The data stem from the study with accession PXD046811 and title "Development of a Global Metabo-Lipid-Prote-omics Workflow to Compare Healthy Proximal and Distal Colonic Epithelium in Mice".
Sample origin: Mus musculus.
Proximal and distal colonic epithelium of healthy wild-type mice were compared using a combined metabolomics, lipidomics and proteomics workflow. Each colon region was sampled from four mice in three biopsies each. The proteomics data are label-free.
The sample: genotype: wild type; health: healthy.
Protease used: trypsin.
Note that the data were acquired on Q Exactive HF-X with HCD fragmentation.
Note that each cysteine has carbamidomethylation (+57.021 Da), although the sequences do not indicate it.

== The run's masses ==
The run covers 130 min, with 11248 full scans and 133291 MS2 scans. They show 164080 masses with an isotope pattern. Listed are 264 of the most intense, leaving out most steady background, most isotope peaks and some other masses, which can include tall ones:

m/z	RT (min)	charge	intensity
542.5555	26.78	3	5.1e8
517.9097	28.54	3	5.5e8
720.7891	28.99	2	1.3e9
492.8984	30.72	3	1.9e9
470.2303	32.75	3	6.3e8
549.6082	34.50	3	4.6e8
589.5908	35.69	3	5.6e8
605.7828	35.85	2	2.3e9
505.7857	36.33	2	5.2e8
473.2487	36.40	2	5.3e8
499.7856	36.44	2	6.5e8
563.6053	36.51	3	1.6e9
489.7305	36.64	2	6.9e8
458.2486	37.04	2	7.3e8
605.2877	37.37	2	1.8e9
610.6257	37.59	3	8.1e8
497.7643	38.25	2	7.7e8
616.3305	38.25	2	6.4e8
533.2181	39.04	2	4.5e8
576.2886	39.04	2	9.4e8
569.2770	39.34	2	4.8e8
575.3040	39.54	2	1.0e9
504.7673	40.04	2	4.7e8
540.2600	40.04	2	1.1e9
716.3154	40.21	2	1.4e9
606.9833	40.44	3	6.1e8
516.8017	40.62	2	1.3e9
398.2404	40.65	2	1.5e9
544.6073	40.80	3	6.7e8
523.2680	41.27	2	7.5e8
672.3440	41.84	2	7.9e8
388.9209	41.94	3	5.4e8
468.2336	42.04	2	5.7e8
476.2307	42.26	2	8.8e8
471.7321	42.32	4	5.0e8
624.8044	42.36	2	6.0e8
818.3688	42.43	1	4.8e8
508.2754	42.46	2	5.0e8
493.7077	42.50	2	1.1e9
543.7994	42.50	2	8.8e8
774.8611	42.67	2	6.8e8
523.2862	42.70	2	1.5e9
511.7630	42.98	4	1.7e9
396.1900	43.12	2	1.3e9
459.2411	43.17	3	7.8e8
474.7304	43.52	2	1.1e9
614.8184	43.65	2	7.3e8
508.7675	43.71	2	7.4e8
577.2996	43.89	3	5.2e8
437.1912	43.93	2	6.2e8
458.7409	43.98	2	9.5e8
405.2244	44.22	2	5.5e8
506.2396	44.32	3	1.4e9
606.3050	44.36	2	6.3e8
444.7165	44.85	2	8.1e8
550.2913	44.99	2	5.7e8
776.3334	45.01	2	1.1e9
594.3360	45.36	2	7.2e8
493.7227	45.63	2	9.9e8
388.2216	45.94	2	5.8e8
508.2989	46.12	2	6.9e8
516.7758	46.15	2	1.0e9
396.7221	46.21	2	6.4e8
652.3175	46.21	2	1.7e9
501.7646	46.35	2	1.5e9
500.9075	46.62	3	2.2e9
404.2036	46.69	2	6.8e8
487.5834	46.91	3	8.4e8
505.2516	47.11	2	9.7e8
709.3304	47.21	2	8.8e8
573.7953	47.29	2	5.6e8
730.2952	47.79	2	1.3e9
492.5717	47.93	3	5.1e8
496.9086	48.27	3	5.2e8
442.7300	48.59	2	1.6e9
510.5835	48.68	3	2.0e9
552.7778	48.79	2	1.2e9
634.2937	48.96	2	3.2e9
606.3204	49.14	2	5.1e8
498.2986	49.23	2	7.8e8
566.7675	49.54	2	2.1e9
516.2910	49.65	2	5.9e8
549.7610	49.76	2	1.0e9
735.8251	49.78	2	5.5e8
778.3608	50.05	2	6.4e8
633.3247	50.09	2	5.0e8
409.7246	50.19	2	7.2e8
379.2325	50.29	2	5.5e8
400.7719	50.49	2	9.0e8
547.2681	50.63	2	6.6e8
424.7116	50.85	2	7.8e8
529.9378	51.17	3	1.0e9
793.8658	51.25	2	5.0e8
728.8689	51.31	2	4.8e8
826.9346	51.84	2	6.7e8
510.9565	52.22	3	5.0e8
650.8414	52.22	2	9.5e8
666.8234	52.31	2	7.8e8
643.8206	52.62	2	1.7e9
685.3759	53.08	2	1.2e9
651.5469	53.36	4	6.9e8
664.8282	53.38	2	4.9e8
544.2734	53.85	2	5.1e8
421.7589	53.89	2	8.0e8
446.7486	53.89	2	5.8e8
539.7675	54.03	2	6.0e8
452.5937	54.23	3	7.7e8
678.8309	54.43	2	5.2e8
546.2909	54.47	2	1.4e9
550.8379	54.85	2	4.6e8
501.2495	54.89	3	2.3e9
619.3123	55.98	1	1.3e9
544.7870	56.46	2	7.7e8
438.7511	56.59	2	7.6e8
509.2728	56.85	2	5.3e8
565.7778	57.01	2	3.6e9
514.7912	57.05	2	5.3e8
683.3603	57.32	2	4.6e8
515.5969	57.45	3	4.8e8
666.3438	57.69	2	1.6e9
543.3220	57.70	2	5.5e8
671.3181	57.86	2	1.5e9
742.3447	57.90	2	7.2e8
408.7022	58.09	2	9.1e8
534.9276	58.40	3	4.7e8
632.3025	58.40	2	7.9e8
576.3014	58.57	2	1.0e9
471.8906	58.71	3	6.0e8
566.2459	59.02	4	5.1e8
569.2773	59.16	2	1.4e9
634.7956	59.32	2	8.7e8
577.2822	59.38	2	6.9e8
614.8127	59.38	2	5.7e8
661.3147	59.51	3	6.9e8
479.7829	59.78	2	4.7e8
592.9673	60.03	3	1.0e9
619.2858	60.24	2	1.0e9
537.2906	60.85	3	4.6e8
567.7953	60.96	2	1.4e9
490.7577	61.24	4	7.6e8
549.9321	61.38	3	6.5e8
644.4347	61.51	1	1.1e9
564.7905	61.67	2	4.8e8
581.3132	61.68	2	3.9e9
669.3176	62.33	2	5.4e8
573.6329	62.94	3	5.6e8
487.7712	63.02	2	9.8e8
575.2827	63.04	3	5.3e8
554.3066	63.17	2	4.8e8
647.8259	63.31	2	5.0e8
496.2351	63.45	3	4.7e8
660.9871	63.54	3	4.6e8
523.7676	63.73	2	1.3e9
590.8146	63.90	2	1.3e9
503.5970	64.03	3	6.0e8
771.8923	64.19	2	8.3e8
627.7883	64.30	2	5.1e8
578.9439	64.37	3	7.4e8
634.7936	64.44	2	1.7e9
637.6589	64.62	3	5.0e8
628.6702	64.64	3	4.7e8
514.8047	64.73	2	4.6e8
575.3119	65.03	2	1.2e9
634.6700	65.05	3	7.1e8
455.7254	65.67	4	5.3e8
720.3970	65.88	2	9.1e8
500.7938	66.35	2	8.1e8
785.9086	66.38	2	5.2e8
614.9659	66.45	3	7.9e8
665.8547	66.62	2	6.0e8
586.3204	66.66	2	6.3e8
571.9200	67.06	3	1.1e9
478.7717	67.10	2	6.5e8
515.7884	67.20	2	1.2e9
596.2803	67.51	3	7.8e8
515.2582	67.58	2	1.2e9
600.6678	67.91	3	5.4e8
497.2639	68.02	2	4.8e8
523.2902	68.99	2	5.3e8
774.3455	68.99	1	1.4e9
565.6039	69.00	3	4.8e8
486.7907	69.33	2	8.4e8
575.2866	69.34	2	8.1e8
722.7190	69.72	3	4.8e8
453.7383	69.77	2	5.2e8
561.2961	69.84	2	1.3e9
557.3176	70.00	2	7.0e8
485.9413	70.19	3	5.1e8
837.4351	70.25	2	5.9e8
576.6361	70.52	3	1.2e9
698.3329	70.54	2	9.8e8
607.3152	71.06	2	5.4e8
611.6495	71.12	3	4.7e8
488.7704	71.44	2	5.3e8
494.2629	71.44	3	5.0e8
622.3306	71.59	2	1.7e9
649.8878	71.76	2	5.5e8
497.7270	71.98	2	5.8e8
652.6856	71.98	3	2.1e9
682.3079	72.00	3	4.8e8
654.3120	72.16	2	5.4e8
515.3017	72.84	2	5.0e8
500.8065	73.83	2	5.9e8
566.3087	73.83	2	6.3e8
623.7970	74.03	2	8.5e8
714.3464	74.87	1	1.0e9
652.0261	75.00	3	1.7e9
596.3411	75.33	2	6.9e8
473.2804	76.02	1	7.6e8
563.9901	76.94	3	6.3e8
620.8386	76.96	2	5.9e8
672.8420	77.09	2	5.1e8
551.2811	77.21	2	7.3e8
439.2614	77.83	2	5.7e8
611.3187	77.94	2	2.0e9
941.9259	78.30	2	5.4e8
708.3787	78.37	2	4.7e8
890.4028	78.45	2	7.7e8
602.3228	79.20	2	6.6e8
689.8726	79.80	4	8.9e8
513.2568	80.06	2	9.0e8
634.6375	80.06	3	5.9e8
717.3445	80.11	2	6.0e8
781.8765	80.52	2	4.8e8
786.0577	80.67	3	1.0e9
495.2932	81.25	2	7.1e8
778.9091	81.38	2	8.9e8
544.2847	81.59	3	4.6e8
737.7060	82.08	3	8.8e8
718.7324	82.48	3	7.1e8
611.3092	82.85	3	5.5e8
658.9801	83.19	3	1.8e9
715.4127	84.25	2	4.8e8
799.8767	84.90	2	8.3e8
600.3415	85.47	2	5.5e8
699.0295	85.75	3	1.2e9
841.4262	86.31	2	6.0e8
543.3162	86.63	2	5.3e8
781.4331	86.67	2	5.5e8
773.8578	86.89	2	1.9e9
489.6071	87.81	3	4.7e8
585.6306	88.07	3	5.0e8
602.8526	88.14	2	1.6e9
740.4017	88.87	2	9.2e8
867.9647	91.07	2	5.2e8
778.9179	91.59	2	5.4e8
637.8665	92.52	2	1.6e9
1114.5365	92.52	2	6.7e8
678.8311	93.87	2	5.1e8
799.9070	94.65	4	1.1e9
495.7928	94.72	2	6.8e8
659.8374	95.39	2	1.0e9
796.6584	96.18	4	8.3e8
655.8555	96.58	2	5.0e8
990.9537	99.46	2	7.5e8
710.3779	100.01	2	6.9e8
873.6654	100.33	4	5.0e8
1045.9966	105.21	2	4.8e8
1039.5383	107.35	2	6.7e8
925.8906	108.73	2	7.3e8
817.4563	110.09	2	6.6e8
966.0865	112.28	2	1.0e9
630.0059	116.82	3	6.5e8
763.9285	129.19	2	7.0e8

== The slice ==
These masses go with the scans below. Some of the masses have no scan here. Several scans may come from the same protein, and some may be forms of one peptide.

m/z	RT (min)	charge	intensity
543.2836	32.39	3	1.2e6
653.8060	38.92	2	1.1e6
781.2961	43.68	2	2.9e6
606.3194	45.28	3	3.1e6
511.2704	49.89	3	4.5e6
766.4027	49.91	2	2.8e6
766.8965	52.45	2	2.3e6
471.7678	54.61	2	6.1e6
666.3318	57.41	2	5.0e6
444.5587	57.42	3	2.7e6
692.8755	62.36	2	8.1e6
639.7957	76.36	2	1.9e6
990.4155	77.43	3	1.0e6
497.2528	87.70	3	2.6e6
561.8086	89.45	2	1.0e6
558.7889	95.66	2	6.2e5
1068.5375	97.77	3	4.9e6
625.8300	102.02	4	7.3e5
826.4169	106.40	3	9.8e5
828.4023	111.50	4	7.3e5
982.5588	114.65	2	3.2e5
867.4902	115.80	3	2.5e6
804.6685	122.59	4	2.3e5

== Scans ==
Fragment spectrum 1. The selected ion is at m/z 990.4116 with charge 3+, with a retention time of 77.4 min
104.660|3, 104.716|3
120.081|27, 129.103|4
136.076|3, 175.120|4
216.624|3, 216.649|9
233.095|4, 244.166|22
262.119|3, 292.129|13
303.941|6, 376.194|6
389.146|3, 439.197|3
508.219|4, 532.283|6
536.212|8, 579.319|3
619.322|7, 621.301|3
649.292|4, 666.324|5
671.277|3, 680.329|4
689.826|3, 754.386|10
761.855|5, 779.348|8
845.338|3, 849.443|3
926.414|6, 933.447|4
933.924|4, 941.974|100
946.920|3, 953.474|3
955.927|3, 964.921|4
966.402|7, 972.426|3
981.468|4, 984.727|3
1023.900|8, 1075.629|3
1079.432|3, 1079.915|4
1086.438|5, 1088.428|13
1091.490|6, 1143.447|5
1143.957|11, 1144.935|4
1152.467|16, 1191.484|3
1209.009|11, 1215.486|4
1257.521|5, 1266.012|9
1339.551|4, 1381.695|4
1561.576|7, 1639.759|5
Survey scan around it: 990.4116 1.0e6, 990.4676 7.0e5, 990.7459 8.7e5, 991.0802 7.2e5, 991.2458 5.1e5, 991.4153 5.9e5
ID: SGFFNLQEDNQKGCEECFCSGVSNR [99%]
Source protein: Laminin subunit alpha-2 (Lama2, Q60675)
Peak identities:
- 175.120: y_1
- 376.194: y_3
- 532.283: y_5
- 619.322: y_6
- 779.348: y_7
- 926.414: y_8
- 1086.438: y_9
- 1215.486: y_10
- 1561.576: y_13
- 845.338: y_14²⁺
- 966.402: y_16²⁺
- 1023.900: y_17²⁺
- 1088.428: y_18²⁺
- 1152.467: y_19²⁺
- 1209.009: y_20²⁺
- 1266.012: y_21²⁺
- 1339.551: y_22²⁺
- 292.129: b_3
- 439.197: b_4
- 666.324: b_6
- 1079.432: y_18-H2O²⁺
- 1079.915: y_18-NH3²⁺
- 1143.447: y_19-H2O²⁺
- 1143.957: y_19-NH3²⁺
- 1257.521: y_21-NH3²⁺
- 536.212: b_5-NH3
- 649.292: b_6-NH3
- 984.727: prec-NH3³⁺
- 262.119: FN internal
- 120.081: imm(F)

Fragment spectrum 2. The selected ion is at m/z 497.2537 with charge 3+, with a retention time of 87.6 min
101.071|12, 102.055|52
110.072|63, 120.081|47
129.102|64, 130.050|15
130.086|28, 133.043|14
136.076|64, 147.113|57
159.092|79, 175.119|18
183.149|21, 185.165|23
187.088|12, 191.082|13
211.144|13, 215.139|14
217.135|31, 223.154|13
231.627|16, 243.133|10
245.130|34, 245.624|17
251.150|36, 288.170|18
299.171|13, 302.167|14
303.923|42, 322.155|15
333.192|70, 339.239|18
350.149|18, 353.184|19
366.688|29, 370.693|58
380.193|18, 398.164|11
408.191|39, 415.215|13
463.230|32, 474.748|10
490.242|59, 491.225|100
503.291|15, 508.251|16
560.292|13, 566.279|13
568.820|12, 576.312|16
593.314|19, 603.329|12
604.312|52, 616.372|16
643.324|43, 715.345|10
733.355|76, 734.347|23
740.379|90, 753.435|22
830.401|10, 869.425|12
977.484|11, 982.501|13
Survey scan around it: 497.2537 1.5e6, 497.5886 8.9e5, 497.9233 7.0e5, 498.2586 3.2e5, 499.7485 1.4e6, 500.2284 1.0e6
ID: QELHLEPFYWK [99%]
Source protein: Laminin subunit alpha-2 (Lama2, Q60675)
Peak identities:
- 147.113: y_1
- 333.192: y_2
- 643.324: y_4
- 740.379: y_5
- 370.693: y_5²⁺
- 869.425: y_6
- 982.501: y_7
- 560.292: y_8²⁺
- 508.251: b_4
- 129.102: y_1-H2O
- 130.086: y_1-NH3
- 353.184: b_3-H2O
- 490.242: b_4-H2O
- 491.225: b_4-NH3
- 245.624: b_4-H2O²⁺
- 603.329: b_5-H2O
- 604.312: b_5-NH3
- 302.167: b_5-H2O²⁺
- 733.355: b_6-NH3
- 366.688: b_6-H2O²⁺
- 830.401: b_7-NH3
- 415.215: b_7-H2O²⁺
- 977.484: b_8-NH3
- 101.071: a_1
- 215.139: EL-CO internal
- 217.135: PF-CO internal
- 223.154: LH-CO internal
- 243.133: EL internal
- 245.130: PF internal
- 251.150: LH internal
- 322.155: YW-CO internal
- 350.149: YW internal
- 380.193: ELH internal
- 408.191: PFY internal
- 102.055: imm(E)
- 110.072: imm(H)
- 120.081: imm(F)
- 136.076: imm(Y)
- 159.092: imm(W)

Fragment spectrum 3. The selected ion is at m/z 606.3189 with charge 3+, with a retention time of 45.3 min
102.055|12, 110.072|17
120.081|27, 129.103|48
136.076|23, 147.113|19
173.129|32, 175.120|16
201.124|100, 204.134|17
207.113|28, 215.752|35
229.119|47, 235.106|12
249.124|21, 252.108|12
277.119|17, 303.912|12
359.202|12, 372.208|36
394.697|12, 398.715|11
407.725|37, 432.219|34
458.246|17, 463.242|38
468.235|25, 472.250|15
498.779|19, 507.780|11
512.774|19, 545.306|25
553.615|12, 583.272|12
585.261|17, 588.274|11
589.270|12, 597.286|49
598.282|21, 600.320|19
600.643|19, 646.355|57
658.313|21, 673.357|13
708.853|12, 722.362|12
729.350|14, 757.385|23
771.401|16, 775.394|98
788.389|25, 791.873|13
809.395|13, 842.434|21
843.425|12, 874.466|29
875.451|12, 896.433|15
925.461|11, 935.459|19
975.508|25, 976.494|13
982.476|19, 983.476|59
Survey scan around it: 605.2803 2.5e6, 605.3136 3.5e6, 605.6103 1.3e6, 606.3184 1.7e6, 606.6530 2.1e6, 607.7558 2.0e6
ID: ERKDEIATVETINNGK [99%]
Source protein: 4-trimethylaminobutyraldehyde dehydrogenase (Aldh9a1, Q9JLJ2)
Peak identities:
- 147.113: y_1
- 204.134: y_2
- 432.219: y_4
- 545.306: y_5
- 646.355: y_6
- 775.394: y_7
- 874.466: y_8
- 975.508: y_9
- 658.313: b_5
- 771.401: b_6
- 842.434: b_7
- 472.250: b_8²⁺
- 129.103: y_1-H2O
- 757.385: y_7-H2O
- 925.461: b_8-H2O
- 463.242: b_8-H2O²⁺
- 512.774: b_9-H2O²⁺
- 102.055: a_1
- 600.320: prec-H2O³⁺
- 600.643: prec-NH3³⁺

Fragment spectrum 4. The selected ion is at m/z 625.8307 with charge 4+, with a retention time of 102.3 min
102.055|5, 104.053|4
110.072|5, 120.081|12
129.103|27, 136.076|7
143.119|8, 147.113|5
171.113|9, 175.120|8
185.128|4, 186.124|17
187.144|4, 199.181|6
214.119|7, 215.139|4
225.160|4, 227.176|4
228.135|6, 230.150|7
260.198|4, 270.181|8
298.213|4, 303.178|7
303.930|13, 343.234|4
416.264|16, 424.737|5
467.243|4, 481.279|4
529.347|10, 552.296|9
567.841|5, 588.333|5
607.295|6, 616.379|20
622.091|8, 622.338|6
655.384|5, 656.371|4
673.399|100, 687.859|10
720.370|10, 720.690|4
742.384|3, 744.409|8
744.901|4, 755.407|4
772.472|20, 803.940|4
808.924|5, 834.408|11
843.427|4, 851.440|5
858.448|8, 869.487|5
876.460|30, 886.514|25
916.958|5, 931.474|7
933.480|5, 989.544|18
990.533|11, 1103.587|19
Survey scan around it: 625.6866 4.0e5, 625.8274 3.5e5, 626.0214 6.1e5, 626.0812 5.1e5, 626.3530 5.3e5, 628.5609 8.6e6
ID: TKLPPMSEELSDKIDDLAQEIK [90%]
Source protein: Laminin subunit alpha-2 (Lama2, Q60675)
Peak identities:
- 147.113: y_1
- 260.198: y_2
- 588.333: y_5
- 931.474: y_8
- 687.859: y_12²⁺
- 744.409: y_13²⁺
- 808.924: y_14²⁺
- 916.958: y_16²⁺
- 230.150: b_2
- 343.234: b_3
- 755.407: b_7
- 129.103: y_1-H2O
- 834.408: b_15-NH3²⁺
- 102.055: imm(E)
- 104.053: imm(M)

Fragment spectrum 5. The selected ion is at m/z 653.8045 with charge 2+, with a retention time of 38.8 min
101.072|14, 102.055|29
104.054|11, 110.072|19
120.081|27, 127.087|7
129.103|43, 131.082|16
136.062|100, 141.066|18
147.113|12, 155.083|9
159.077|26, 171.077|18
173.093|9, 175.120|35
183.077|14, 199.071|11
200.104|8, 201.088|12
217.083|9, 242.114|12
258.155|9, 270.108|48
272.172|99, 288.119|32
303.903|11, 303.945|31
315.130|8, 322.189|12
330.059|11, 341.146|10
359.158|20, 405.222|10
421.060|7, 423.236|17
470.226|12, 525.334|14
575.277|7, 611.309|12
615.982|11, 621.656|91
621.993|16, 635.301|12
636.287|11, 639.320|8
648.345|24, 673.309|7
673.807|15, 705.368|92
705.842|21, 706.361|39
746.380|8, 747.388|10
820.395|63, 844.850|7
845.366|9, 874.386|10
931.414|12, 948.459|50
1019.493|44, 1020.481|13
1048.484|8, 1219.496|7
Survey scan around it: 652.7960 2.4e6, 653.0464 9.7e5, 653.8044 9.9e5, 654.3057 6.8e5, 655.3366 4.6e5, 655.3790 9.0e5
ID: ASEAQDGPQTFR [99%]
Source protein: Vacuolar ATPase assembly protein VMA22 (Vma22, Q8VE99)
Peak identities:
- 175.120: y_1
- 322.189: y_2
- 423.236: y_3
- 648.345: y_5
- 705.368: y_6
- 820.395: y_7
- 948.459: y_8
- 1019.493: y_9
- 159.077: b_2
- 288.119: b_3
- 359.158: b_4
- 405.222: y_3-H2O
- 931.414: y_8-NH3
- 141.066: b_2-H2O
- 270.108: b_3-H2O
- 341.146: b_4-H2O
- 131.082: a_2
- 315.130: AQD internal
- 101.072: imm(Q)
- 102.055: imm(E)
- 120.081: imm(F)

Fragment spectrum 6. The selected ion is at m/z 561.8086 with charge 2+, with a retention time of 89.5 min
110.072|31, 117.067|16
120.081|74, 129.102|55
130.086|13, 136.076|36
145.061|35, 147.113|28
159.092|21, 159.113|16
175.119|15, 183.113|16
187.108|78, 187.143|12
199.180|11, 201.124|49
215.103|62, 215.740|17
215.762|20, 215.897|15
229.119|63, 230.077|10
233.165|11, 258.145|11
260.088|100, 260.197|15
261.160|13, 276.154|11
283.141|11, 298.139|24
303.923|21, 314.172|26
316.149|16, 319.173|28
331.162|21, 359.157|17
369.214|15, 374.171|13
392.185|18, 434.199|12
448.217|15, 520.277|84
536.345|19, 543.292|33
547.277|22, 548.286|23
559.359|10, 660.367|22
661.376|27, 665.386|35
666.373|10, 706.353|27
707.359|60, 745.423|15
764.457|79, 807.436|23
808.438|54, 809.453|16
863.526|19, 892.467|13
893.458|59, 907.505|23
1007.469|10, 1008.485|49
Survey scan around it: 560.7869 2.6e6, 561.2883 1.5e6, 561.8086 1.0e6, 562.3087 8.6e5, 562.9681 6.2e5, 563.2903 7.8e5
ID: SGDVVEYLLK [99%]
Source protein: Valine--tRNA ligase, mitochondrial (Vars2, Q3U2A8)
Peak identities:
- 147.113: y_1
- 260.197: y_2
- 536.345: y_4
- 665.386: y_5
- 764.457: y_6
- 863.526: y_7
- 145.061: b_2
- 260.088: b_3
- 359.157: b_4
- 129.102: y_1-H2O
- 130.086: y_1-NH3
- 117.067: a_2
- 331.162: a_4
- 374.171: VEY-H2O internal
- 392.185: VEY internal
- 136.076: imm(Y)
Further peaks fit a co-eluting peptide: DVVFLIDGSR [z=2] - y_1 175.119, b_2 215.103, b_3 314.172, y_3 319.173, y_4 434.199, y_6 660.367, y_7 807.436

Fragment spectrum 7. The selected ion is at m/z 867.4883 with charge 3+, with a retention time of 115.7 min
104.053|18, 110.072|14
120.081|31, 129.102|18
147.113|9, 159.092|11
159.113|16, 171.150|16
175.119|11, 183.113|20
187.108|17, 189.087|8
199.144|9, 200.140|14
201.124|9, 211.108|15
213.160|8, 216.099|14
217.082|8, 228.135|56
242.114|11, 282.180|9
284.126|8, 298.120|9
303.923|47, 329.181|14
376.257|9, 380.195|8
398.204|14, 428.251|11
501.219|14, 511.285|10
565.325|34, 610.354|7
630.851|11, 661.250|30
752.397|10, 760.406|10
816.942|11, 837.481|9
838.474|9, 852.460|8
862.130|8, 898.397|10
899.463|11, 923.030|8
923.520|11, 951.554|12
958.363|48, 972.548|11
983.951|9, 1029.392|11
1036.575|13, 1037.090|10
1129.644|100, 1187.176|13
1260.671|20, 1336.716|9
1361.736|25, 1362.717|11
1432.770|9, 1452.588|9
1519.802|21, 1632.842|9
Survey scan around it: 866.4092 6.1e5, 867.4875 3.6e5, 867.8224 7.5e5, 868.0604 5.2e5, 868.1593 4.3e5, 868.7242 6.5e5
ID: LNTSIQVVLLSATMPTDVLEVTKK [99%]
Source protein: Eukaryotic initiation factor 4A-II (Eif4a2, P10630)
Peak identities:
- 147.113: y_1
- 376.257: y_3
- 1129.644: y_10
- 565.325: y_10²⁺
- 1260.671: y_11
- 630.851: y_11²⁺
- 1361.736: y_12
- 1432.770: y_13
- 1519.802: y_14
- 760.406: y_14²⁺
- 816.942: y_15²⁺
- 923.030: y_17²⁺
- 972.548: y_18²⁺
- 1036.575: y_19²⁺
- 1187.176: y_22²⁺
- 228.135: b_2
- 329.181: b_3
- 129.102: y_1-H2O
- 211.108: b_2-NH3
- 398.204: b_4-H2O
- 511.285: b_5-H2O
- 837.481: b_8-H2O
- 838.474: b_8-NH3
- 951.554: b_9-NH3
- 200.140: a_2
- 171.150: VV-CO internal
- 183.113: SI-H2O internal
- 189.087: TS internal
- 199.144: VV internal
- 201.124: SI internal
- 213.160: VL internal
- 216.099: NT internal
- 217.082: TD internal
- 428.251: SIQV internal
- 104.053: imm(M)

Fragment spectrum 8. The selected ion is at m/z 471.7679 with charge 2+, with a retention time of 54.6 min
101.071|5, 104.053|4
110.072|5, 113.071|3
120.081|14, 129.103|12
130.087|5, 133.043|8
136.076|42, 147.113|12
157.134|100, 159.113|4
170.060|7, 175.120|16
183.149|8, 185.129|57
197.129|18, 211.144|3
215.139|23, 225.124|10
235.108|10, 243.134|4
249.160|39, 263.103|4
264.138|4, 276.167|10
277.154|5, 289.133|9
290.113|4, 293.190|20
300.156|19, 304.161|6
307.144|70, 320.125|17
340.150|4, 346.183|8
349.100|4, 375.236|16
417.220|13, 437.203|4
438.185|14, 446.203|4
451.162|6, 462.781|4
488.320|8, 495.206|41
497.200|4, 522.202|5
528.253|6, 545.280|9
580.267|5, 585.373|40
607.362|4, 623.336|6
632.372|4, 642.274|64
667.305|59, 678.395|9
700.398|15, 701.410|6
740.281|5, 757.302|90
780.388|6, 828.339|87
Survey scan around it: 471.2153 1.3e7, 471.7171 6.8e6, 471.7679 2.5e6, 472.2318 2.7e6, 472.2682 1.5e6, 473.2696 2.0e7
ID: EIDPIVTR [99%]
Source protein: Laminin subunit alpha-2 (Lama2, Q60675)
Peak identities:
- 175.120: y_1
- 276.167: y_2
- 375.236: y_3
- 488.320: y_4
- 585.373: y_5
- 293.190: y_5²⁺
- 700.398: y_6
- 243.134: b_2
- 225.124: b_2-H2O
- 340.150: b_3-H2O
- 437.203: b_4-H2O
- 215.139: a_2
Further peaks fit a co-eluting peptide: IADFGMCK [z=2] - y_1 147.113, b_2 185.129, b_3 300.156, y_2 307.144, y_3 438.185, y_4 495.206, y_5 642.274, y_6 757.302, y_7 828.339

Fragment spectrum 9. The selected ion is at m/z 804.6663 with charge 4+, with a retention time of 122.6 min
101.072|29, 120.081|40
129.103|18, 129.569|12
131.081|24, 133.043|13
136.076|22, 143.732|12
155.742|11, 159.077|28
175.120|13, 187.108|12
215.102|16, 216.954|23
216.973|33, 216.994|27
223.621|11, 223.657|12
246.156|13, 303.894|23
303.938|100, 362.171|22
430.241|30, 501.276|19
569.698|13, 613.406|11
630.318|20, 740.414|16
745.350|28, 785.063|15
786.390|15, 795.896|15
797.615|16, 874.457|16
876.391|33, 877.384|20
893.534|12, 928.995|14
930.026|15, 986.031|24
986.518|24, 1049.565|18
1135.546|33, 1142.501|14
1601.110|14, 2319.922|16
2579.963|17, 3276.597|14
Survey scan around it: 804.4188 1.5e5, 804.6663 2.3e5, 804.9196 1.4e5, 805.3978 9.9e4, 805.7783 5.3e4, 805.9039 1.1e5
ID: ISSLHLELSKLDQAASYLQQLMDEAPSAR as its M+1 isotope [85%]
Source protein: Valine--tRNA ligase, mitochondrial (Vars2, Q3U2A8)
Peak identities:
- 175.120: y_1
- 246.156: y_2
- 430.241: y_4
- 501.276: y_5
- 630.318: y_6
- 745.350: y_7
- 876.391: y_8
- 928.995: b_17²⁺
- 1049.565: b_19²⁺
- 795.896: y_14-H2O²⁺
- 101.072: imm(Q)
- 136.076: imm(Y)

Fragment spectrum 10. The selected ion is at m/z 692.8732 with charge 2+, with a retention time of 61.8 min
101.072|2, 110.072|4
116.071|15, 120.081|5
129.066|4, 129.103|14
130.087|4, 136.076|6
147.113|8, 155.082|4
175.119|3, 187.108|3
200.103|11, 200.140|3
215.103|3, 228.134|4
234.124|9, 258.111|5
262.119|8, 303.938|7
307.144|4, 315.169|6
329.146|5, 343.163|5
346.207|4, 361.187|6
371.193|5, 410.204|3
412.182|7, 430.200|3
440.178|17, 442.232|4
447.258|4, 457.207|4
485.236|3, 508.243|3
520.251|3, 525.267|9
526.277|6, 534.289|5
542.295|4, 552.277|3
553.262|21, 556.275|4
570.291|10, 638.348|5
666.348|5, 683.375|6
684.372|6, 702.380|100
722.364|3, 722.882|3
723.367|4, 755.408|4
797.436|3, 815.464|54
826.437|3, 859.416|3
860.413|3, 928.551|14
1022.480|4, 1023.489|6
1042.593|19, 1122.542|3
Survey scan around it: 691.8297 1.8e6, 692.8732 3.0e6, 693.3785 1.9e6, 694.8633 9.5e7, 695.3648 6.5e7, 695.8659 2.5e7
ID: NDINLLKCGS(-h2o)IR [35%]
Source protein: Golgi apparatus protein 1 (Glg1, Q61543), if the peptide is right
Peak identities:
- 175.119: y_1
- 702.380: y_6
- 815.464: y_7
- 928.551: y_8
- 1042.593: y_9
- 343.163: b_3
- 457.207: b_4
- 570.291: b_5
- 683.375: b_6
- 556.275: y_5-H2O
- 797.436: y_7-H2O
- 440.178: b_4-NH3
- 552.277: b_5-H2O
- 553.262: b_5-NH3
- 666.348: b_6-NH3
- 315.169: a_3
- 542.295: a_5
- 684.372: prec-NH3²⁺
- 200.140: IN-CO internal
- 228.134: IN internal

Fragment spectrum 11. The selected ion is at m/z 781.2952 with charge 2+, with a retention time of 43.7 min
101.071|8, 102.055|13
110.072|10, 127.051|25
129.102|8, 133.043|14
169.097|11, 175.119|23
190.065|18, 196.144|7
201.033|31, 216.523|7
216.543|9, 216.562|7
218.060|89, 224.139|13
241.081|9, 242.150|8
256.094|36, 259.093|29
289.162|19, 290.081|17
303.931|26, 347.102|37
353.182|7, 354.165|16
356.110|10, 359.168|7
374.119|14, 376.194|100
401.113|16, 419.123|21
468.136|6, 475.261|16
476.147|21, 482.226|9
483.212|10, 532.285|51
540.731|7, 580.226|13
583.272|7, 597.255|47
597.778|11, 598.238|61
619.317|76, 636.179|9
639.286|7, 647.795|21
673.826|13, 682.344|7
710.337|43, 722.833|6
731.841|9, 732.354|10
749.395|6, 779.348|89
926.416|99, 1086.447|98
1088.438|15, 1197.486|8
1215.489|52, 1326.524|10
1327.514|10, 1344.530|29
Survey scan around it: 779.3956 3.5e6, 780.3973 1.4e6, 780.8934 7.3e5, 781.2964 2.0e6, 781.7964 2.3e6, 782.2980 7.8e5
Relative to scan 1, the neutral mass is about 1407.64 Da lighter. The peaks in common include scan 1's y_1, y_3, y_5, y_6, y_7, y_8, y_9 and y_10.
ID: GCEECFCSGVSNR [99%]
Source protein: Laminin subunit alpha-2 (Lama2, Q60675)
Peak identities:
- 175.119: y_1
- 289.162: y_2
- 376.194: y_3
- 475.261: y_4
- 532.285: y_5
- 619.317: y_6
- 779.348: y_7
- 926.416: y_8
- 1086.447: y_9
- 1215.489: y_10
- 1344.530: y_11
- 218.060: b_2
- 347.102: b_3
- 476.147: b_4
- 636.179: b_5
- 359.168: y_3-NH3
- 1197.486: y_10-H2O
- 1326.524: y_11-H2O
- 1327.514: y_11-NH3
- 190.065: a_2
- 241.081: EE-H2O internal
- 259.093: EE internal
- 290.081: CE internal
- 401.113: CEE-H2O internal
- 419.123: CEE internal
- 468.136: CFC internal
- 102.055: imm(E)
- 133.043: imm(C(cam))

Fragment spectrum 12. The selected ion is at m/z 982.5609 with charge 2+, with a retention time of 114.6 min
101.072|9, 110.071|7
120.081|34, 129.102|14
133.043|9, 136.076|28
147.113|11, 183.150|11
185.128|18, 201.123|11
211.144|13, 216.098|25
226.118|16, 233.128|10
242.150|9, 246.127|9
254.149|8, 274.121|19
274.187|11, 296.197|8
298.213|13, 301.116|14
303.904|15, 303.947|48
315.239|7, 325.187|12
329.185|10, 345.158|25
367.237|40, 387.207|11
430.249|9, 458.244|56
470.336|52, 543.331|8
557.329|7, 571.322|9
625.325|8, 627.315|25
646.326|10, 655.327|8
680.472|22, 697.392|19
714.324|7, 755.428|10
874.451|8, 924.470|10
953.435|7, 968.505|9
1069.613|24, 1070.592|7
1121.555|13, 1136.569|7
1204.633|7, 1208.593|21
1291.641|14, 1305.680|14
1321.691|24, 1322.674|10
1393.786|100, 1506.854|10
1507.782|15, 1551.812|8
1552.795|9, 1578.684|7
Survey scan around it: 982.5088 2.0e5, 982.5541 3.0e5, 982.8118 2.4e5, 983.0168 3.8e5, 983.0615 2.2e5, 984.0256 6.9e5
ID: IALCLPNICTQPIPLLK [99%]
Source protein: Poly(ADP-ribose) glycohydrolase (Parg, O88622)
Peak identities:
- 147.113: y_1
- 470.336: y_4
- 680.472: y_6
- 1069.613: y_9
- 1393.786: y_12
- 697.392: y_12²⁺
- 1506.854: y_13
- 185.128: b_2
- 298.213: b_3
- 458.244: b_4
- 571.322: b_5
- 129.102: y_1-H2O
- 430.249: a_4
- 543.331: a_5
- 325.187: LPN internal
- 345.158: ALC internal
- 387.207: LCL internal
- 714.324: PNICTQ internal
- 101.072: imm(Q)
- 133.043: imm(C(cam))

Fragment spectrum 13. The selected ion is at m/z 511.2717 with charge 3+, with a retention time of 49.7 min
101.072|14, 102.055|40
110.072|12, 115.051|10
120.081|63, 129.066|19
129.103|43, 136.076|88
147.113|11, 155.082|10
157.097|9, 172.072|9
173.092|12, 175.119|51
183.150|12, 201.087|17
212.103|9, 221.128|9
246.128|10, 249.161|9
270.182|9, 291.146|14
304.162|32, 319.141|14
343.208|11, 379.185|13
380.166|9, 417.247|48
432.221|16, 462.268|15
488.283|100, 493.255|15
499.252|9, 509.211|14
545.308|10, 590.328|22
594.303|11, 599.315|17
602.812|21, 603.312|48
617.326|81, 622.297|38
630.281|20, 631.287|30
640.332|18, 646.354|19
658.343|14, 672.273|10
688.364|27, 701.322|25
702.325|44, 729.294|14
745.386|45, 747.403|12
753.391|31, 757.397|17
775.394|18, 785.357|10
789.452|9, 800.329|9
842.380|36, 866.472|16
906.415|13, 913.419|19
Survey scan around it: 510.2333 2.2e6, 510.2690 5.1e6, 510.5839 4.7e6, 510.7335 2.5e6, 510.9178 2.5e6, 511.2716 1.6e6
Compared with scan 3, the neutral mass is about 285.14 Da lighter. Shared peaks include that scan's y_1, y_4, y_5, y_6 and y_7.
ID: KDEIATVETINNGK [90%]
Source protein: 4-trimethylaminobutyraldehyde dehydrogenase (Aldh9a1, Q9JLJ2)
Peak identities:
- 147.113: y_1
- 432.221: y_4
- 545.308: y_5
- 646.354: y_6
- 775.394: y_7
- 658.343: b_6
- 129.103: y_1-H2O
- 640.332: b_6-H2O
- 102.055: imm(E)
Further peaks fit a co-eluting peptide: IGGHGAEYGAEALER [z=3] - y_1 175.119, y_2 304.162, y_3 417.247, y_4 488.283, b_6 493.255, y_5 617.326, b_7 622.297, y_6 688.364, y_7 745.386, b_8 785.357, b_9 842.380, b_10 913.419

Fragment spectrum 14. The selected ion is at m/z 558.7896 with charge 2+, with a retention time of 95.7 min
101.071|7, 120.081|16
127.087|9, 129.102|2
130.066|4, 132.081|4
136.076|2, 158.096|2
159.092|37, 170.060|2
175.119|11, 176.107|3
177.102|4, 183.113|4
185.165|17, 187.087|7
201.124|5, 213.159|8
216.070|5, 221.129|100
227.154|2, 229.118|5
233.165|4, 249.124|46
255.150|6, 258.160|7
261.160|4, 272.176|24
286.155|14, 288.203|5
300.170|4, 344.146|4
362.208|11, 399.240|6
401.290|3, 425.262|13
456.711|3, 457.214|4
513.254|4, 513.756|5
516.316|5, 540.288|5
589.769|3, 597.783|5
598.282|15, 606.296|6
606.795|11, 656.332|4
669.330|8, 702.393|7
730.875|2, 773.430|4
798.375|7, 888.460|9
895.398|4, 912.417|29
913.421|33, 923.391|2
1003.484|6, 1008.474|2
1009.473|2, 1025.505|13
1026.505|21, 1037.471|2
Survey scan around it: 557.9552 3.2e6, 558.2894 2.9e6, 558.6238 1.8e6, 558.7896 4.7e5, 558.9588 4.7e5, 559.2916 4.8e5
ID: LDDAWDLLR [99%]
Source protein: Laminin subunit alpha-2 (Lama2, Q60675)
Peak identities:
- 175.119: y_1
- 288.203: y_2
- 401.290: y_3
- 516.316: y_4
- 702.393: y_5
- 773.430: y_6
- 888.460: y_7
- 1003.484: y_8
- 229.118: b_2
- 344.146: b_3
- 201.124: a_2
- 159.092: imm(W)
Further peaks fit a co-eluting peptide: TFLVWINEEDHLR [z=3] - b_2 249.124, b_3 362.208, y_3 425.262, y_4 540.288, y_5 669.330, y_6 798.375, y_7 912.417, y_8 1025.505

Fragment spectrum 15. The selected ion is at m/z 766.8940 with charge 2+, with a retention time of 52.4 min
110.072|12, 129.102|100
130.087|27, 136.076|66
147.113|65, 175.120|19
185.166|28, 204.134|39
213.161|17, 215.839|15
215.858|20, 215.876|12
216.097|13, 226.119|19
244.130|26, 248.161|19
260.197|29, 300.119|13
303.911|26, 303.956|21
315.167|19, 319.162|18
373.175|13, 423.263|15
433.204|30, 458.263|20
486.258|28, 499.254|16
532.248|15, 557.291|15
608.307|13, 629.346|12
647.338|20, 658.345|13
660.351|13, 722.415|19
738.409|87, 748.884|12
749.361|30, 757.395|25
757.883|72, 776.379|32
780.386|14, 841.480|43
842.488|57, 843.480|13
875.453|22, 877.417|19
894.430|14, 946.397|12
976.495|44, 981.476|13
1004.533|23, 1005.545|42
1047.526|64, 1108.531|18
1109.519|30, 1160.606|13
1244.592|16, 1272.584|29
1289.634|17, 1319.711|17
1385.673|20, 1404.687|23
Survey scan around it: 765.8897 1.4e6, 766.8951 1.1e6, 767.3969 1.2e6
Against scan 13, the neutral mass is about 0.98 Da heavier. Shared peaks include that scan's b_6 and y_1. Moved by the same mass: scan 13's y_4 to 433.204, y_6 to 647.338, y_7 to 776.379.
ID: KDEIATVETINN(deam)GK [99%]
Source protein: 4-trimethylaminobutyraldehyde dehydrogenase (Aldh9a1, Q9JLJ2)
Peak identities:
- 147.113: y_1
- 204.134: y_2
- 319.162: y_3
- 433.204: y_4
- 647.338: y_6
- 776.379: y_7
- 875.453: y_8
- 976.495: y_9
- 1047.526: y_10
- 1160.606: y_11
- 1289.634: y_12
- 1404.687: y_13
- 244.130: b_2
- 373.175: b_3
- 486.258: b_4
- 557.291: b_5
- 658.345: b_6
- 757.395: b_7
- 129.102: y_1-H2O
- 130.087: y_1-NH3
- 226.119: b_2-H2O
- 458.263: a_4
- 757.883: prec-H2O²⁺

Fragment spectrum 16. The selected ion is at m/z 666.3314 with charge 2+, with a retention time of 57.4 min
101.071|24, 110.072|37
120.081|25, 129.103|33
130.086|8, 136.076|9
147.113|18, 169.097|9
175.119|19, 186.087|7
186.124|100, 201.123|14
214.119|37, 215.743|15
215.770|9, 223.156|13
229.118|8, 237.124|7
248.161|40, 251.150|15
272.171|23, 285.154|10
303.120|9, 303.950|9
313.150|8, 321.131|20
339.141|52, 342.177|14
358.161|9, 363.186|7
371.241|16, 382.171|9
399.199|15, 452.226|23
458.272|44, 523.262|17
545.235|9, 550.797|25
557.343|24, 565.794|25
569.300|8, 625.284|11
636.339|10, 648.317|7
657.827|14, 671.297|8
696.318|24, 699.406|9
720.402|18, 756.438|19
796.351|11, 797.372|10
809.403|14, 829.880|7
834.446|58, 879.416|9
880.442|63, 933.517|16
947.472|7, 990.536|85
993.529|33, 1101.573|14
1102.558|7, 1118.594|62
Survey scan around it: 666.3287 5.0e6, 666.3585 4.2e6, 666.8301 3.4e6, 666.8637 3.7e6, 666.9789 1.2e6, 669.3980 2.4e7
ID: NSHIAIAFDDTK [99%]
Source protein: Laminin subunit alpha-2 (Lama2, Q60675)
Peak identities:
- 147.113: y_1
- 248.161: y_2
- 363.186: y_3
- 625.284: y_5
- 696.318: y_6
- 809.403: y_7
- 880.442: y_8
- 993.529: y_9
- 565.794: y_10²⁺
- 339.141: b_3
- 452.226: b_4
- 523.262: b_5
- 636.339: b_6
- 129.103: y_1-H2O
- 130.086: y_1-NH3
- 321.131: b_3-H2O
- 657.827: prec-NH3²⁺
- 110.072: imm(H)
- 120.081: imm(F)
Further peaks fit a co-eluting peptide: NVQGVNYVSPVR [z=2] - y_1 175.119, b_2 214.119, b_3 342.177, y_3 371.241, b_4 399.199, y_4 458.272, y_5 557.343, y_6 720.402, y_7 834.446, y_8 933.517, y_9 990.536, y_10 1118.594

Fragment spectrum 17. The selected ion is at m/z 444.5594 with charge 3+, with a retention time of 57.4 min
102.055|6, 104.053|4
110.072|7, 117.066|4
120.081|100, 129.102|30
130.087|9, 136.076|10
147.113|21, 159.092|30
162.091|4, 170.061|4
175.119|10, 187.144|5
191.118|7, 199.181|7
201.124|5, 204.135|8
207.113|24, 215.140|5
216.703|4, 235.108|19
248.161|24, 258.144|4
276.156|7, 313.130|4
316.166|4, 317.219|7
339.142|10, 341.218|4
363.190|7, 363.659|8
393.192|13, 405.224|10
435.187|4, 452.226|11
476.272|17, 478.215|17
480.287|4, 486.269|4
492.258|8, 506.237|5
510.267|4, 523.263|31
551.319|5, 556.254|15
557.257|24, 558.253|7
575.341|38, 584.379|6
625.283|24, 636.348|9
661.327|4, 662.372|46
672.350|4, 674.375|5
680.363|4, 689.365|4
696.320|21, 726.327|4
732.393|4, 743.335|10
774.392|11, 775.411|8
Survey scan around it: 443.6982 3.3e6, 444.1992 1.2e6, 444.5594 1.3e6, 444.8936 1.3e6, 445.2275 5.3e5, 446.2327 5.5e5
The same neutral mass as scan 16, at another charge and at about the same time. Shared peaks include scan 16's b_4, b_5, b_6, y_1, y_2, y_3, y_5 and y_6.
ID: NSHIAIAFDDTK [99%]
Source protein: Laminin subunit alpha-2 (Lama2, Q60675)
Peak identities:
- 147.113: y_1
- 248.161: y_2
- 363.190: y_3
- 478.215: y_4
- 625.283: y_5
- 696.320: y_6
- 339.142: b_3
- 452.226: b_4
- 523.263: b_5
- 636.348: b_6
- 129.102: y_1-H2O
- 130.087: y_1-NH3
- 506.237: b_5-NH3
- 110.072: imm(H)
- 120.081: imm(F)

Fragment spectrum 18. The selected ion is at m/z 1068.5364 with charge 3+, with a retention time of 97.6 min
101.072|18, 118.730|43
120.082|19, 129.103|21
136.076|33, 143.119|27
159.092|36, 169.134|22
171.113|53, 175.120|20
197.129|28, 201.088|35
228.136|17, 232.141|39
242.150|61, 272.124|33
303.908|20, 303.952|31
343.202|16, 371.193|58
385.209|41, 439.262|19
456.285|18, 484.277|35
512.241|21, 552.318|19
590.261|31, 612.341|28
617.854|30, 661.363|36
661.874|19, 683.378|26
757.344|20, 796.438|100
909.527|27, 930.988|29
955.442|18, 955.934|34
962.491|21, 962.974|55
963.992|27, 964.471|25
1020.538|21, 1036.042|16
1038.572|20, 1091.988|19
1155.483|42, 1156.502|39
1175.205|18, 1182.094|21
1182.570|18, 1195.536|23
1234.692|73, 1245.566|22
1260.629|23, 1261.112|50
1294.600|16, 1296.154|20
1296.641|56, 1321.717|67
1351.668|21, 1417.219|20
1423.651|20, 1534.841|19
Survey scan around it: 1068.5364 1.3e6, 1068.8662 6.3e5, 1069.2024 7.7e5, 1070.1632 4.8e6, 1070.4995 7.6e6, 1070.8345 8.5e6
ID: VAAELQAGTCYIN(deam)NYNVSPVELPFGGYKK [50%]; or VAAELQAGTCYINN(deam)YNVSPVELPFGGYKK [40%]
Source protein: 4-trimethylaminobutyraldehyde dehydrogenase (Aldh9a1, Q9JLJ2)
Peak identities for the first candidate:
- 552.318: y_5
- 796.438: y_7
- 909.527: y_8
- 1038.572: y_9
- 1234.692: y_11
- 617.854: y_11²⁺
- 1321.717: y_12
- 661.363: y_12²⁺
- 1534.841: y_14
- 963.992: y_17²⁺
- 1020.538: y_18²⁺
- 1182.094: y_20²⁺
- 1261.112: y_22²⁺
- 1296.641: y_23²⁺
- 1417.219: y_25²⁺
- 171.113: b_2
- 242.150: b_3
- 371.193: b_4
- 484.277: b_5
- 612.341: b_6
- 683.378: b_7
- 129.103: y_1-H2O
- 1351.668: y_24-H2O²⁺
- 143.119: a_2
- 343.202: a_4
- 456.285: a_5
- 169.134: PV-CO internal
- 197.129: PV internal
- 201.088: AE internal
- 385.209: AAEL internal
- 439.262: PVEL internal
- 101.072: imm(Q)
- 120.082: imm(F)
- 136.076: imm(Y)

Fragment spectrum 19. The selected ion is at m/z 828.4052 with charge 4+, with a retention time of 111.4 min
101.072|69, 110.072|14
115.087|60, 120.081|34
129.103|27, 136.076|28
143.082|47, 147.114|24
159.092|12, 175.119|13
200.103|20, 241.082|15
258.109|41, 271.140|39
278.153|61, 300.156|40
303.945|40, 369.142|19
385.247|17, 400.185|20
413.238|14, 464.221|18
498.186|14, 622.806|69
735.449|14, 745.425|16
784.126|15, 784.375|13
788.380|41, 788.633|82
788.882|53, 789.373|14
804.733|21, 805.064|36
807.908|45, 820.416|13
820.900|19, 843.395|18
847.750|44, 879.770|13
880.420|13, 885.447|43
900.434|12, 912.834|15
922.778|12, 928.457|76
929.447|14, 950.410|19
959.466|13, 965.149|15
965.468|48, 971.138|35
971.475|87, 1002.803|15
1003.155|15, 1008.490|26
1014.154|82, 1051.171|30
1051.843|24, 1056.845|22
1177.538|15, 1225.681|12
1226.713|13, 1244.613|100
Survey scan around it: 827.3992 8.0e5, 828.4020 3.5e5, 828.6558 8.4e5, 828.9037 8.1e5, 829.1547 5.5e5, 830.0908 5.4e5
ID: AAQEQELESLREQLASVNHNIEEVEADMK [90%]
Source protein: Coiled-coil domain-containing protein 22 (Ccdc22, Q9JIG7)
Peak identities:
- 147.114: y_1
- 278.153: y_2
- 464.221: y_4
- 950.410: y_8
- 1177.538: y_10
- 843.395: y_15²⁺
- 804.733: y_21³⁺
- 847.750: y_22³⁺
- 885.447: y_23³⁺
- 928.457: y_24³⁺
- 971.138: y_25³⁺
- 1014.154: y_26³⁺
- 1056.845: y_27³⁺
- 143.082: b_2
- 271.140: b_3
- 400.185: b_4
- 129.103: y_1-H2O
- 115.087: a_2
- 300.156: VEA internal
- 101.072: imm(Q)
- 110.072: imm(H)
- 805.064: y_21³⁺ 13C
- 971.475: y_25³⁺ 13C

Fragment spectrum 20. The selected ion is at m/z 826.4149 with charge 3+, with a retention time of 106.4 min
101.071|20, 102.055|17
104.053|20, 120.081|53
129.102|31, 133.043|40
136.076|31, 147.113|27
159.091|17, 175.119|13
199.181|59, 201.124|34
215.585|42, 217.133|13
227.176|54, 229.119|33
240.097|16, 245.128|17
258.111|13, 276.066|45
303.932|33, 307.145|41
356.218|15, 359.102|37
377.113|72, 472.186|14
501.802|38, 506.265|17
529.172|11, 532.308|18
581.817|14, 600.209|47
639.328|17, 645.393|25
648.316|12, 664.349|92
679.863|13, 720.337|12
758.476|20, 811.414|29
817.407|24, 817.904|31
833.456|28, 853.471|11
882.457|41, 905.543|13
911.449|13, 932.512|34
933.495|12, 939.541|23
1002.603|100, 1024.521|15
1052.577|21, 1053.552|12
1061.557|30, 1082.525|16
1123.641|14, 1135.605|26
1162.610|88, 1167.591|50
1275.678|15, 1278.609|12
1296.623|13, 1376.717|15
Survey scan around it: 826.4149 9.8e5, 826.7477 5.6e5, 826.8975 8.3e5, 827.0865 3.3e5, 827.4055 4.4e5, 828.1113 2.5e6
ID: VETENKFSFMTCPFILNAVTK as its M+1 isotope [90%]
Source protein: Ubiquitin-protein ligase E3A (Ube3a, O08759)
Peak identities:
- 147.113: y_1
- 532.308: y_5
- 645.393: y_6
- 758.476: y_7
- 905.543: y_8
- 1002.603: y_9
- 501.802: y_9²⁺
- 581.817: y_10²⁺
- 229.119: b_2
- 1082.525: b_9
- 129.102: y_1-H2O
- 1376.717: y_12-H2O
- 201.124: a_2
- 102.055: imm(E)
- 104.053: imm(M)
- 120.081: imm(F)
- 133.043: imm(C(cam))

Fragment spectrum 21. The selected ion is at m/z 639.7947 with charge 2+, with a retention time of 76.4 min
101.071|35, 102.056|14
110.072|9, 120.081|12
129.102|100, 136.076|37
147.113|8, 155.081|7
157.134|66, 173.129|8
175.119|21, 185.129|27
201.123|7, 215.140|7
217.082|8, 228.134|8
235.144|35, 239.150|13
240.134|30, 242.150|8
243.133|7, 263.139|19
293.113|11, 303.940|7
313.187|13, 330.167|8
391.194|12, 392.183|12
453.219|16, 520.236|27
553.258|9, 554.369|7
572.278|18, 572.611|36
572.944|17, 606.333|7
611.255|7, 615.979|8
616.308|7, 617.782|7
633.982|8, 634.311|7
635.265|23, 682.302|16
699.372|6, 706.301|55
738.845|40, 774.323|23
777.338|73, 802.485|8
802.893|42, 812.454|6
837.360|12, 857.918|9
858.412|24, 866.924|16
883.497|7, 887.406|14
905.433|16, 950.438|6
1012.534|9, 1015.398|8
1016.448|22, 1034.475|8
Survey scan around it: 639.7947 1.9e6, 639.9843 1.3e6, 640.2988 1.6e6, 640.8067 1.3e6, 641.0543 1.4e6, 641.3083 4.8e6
ID: VYEIYEFCR [99%]
Source protein: Ubiquitin-protein ligase E3A (Ube3a, O08759)
Peak identities:
- 175.119: y_1
- 611.255: y_4
- 774.323: y_5
- 887.406: y_6
- 1016.448: y_7
- 263.139: b_2
- 392.183: b_3
- 235.144: a_2
- 102.056: imm(E)
- 120.081: imm(F)
- 136.076: imm(Y)

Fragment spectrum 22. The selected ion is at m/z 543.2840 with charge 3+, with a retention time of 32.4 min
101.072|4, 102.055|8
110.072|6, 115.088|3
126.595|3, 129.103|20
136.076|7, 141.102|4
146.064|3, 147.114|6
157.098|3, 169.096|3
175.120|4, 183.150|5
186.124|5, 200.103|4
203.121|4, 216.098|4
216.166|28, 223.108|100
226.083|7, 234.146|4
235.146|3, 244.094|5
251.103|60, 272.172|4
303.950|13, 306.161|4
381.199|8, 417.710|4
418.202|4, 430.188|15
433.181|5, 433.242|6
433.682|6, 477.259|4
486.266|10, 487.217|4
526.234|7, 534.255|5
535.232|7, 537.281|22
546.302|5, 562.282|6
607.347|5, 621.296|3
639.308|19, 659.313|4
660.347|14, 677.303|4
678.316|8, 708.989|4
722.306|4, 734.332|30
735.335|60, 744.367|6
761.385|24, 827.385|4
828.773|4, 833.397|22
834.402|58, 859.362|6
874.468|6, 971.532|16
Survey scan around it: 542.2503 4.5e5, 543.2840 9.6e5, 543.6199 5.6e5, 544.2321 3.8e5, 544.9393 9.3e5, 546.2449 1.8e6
ID: ENGDKIPITNENRK [99%]
Source protein: Ubiquitin-protein ligase E3A (Ube3a, O08759)
Peak identities:
- 147.114: y_1
- 546.302: y_4
- 660.347: y_5
- 761.385: y_6
- 381.199: y_6²⁺
- 874.468: y_7
- 971.532: y_8
- 486.266: y_8²⁺
- 244.094: b_2
- 129.103: y_1-H2O
- 744.367: y_6-NH3
- 477.259: y_8-H2O²⁺
- 226.083: b_2-H2O
- 526.234: b_5-H2O
- 639.308: b_6-H2O
- 102.055: a_1
- 216.098: a_2
- 537.281: prec-H2O³⁺

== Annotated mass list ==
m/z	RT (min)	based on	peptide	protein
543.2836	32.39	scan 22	ENGDKIPITNENRK	Ube3a
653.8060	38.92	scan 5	ASEAQDGPQTFR	Vma22
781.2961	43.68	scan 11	GCEECFCSGVSNR	Lama2
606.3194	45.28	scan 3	ERKDEIATVETINNGK	Aldh9a1
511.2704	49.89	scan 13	KDEIATVETINNGK	Aldh9a1
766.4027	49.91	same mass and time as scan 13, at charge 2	KDEIATVETINNGK	Aldh9a1
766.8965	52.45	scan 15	KDEIATVETINN(deam)GK	Aldh9a1
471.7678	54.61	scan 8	EIDPIVTR	Lama2
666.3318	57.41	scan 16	NSHIAIAFDDTK	Lama2
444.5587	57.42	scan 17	NSHIAIAFDDTK	Lama2
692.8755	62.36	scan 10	NDINLLKCGS(-h2o)IR (only a guess)	Glg1, if the peptide is right
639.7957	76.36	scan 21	VYEIYEFCR	Ube3a
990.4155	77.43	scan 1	SGFFNLQEDNQKGCEECFCSGVSNR	Lama2
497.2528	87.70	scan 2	QELHLEPFYWK	Lama2
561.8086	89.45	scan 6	SGDVVEYLLK	Vars2
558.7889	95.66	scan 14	LDDAWDLLR	Lama2
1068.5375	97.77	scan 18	VAAELQAGTCYIN(deam)NYNVSPVELPFGGYKK (site uncertain)	Aldh9a1
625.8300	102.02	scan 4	TKLPPMSEELSDKIDDLAQEIK	Lama2
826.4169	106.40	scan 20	VETENKFSFMTCPFILNAVTK as its M+1 isotope	Ube3a
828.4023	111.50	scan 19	AAQEQELESLREQLASVNHNIEEVEADMK	Ccdc22
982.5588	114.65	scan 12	IALCLPNICTQPIPLLK	Parg
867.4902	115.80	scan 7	LNTSIQVVLLSATMPTDVLEVTKK	Eif4a2
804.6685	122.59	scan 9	ISSLHLELSKLDQAASYLQQLMDEAPSAR as its M+1 isotope	Vars2

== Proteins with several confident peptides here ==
- Scans 1, 2, 4, 8, 11, 14, 16 and 17: 7 peptides of Laminin subunit alpha-2 (Lama2, Q60675). These scans cover residues 261-268, 498-522, 1222-1232, 1779-1787, 1857-1878 and 2767-2778 of its 3118 residues.
- Scans 3, 13, 15 and 18: 3 peptides of 4-trimethylaminobutyraldehyde dehydrogenase (Aldh9a1, Q9JLJ2). These scans cover residues 86-101 and 434-462 of its 494 residues.
- Scans 6 and 9: 2 peptides of Valine--tRNA ligase, mitochondrial (Vars2, Q3U2A8). These scans cover residues 468-477 and 1030-1058 of its 1060 residues.
- Scans 20, 21 and 22: 3 peptides of Ubiquitin-protein ligase E3A (Ube3a, O08759). These scans cover residues 128-136, 464-484 and 693-706 of its 870 residues.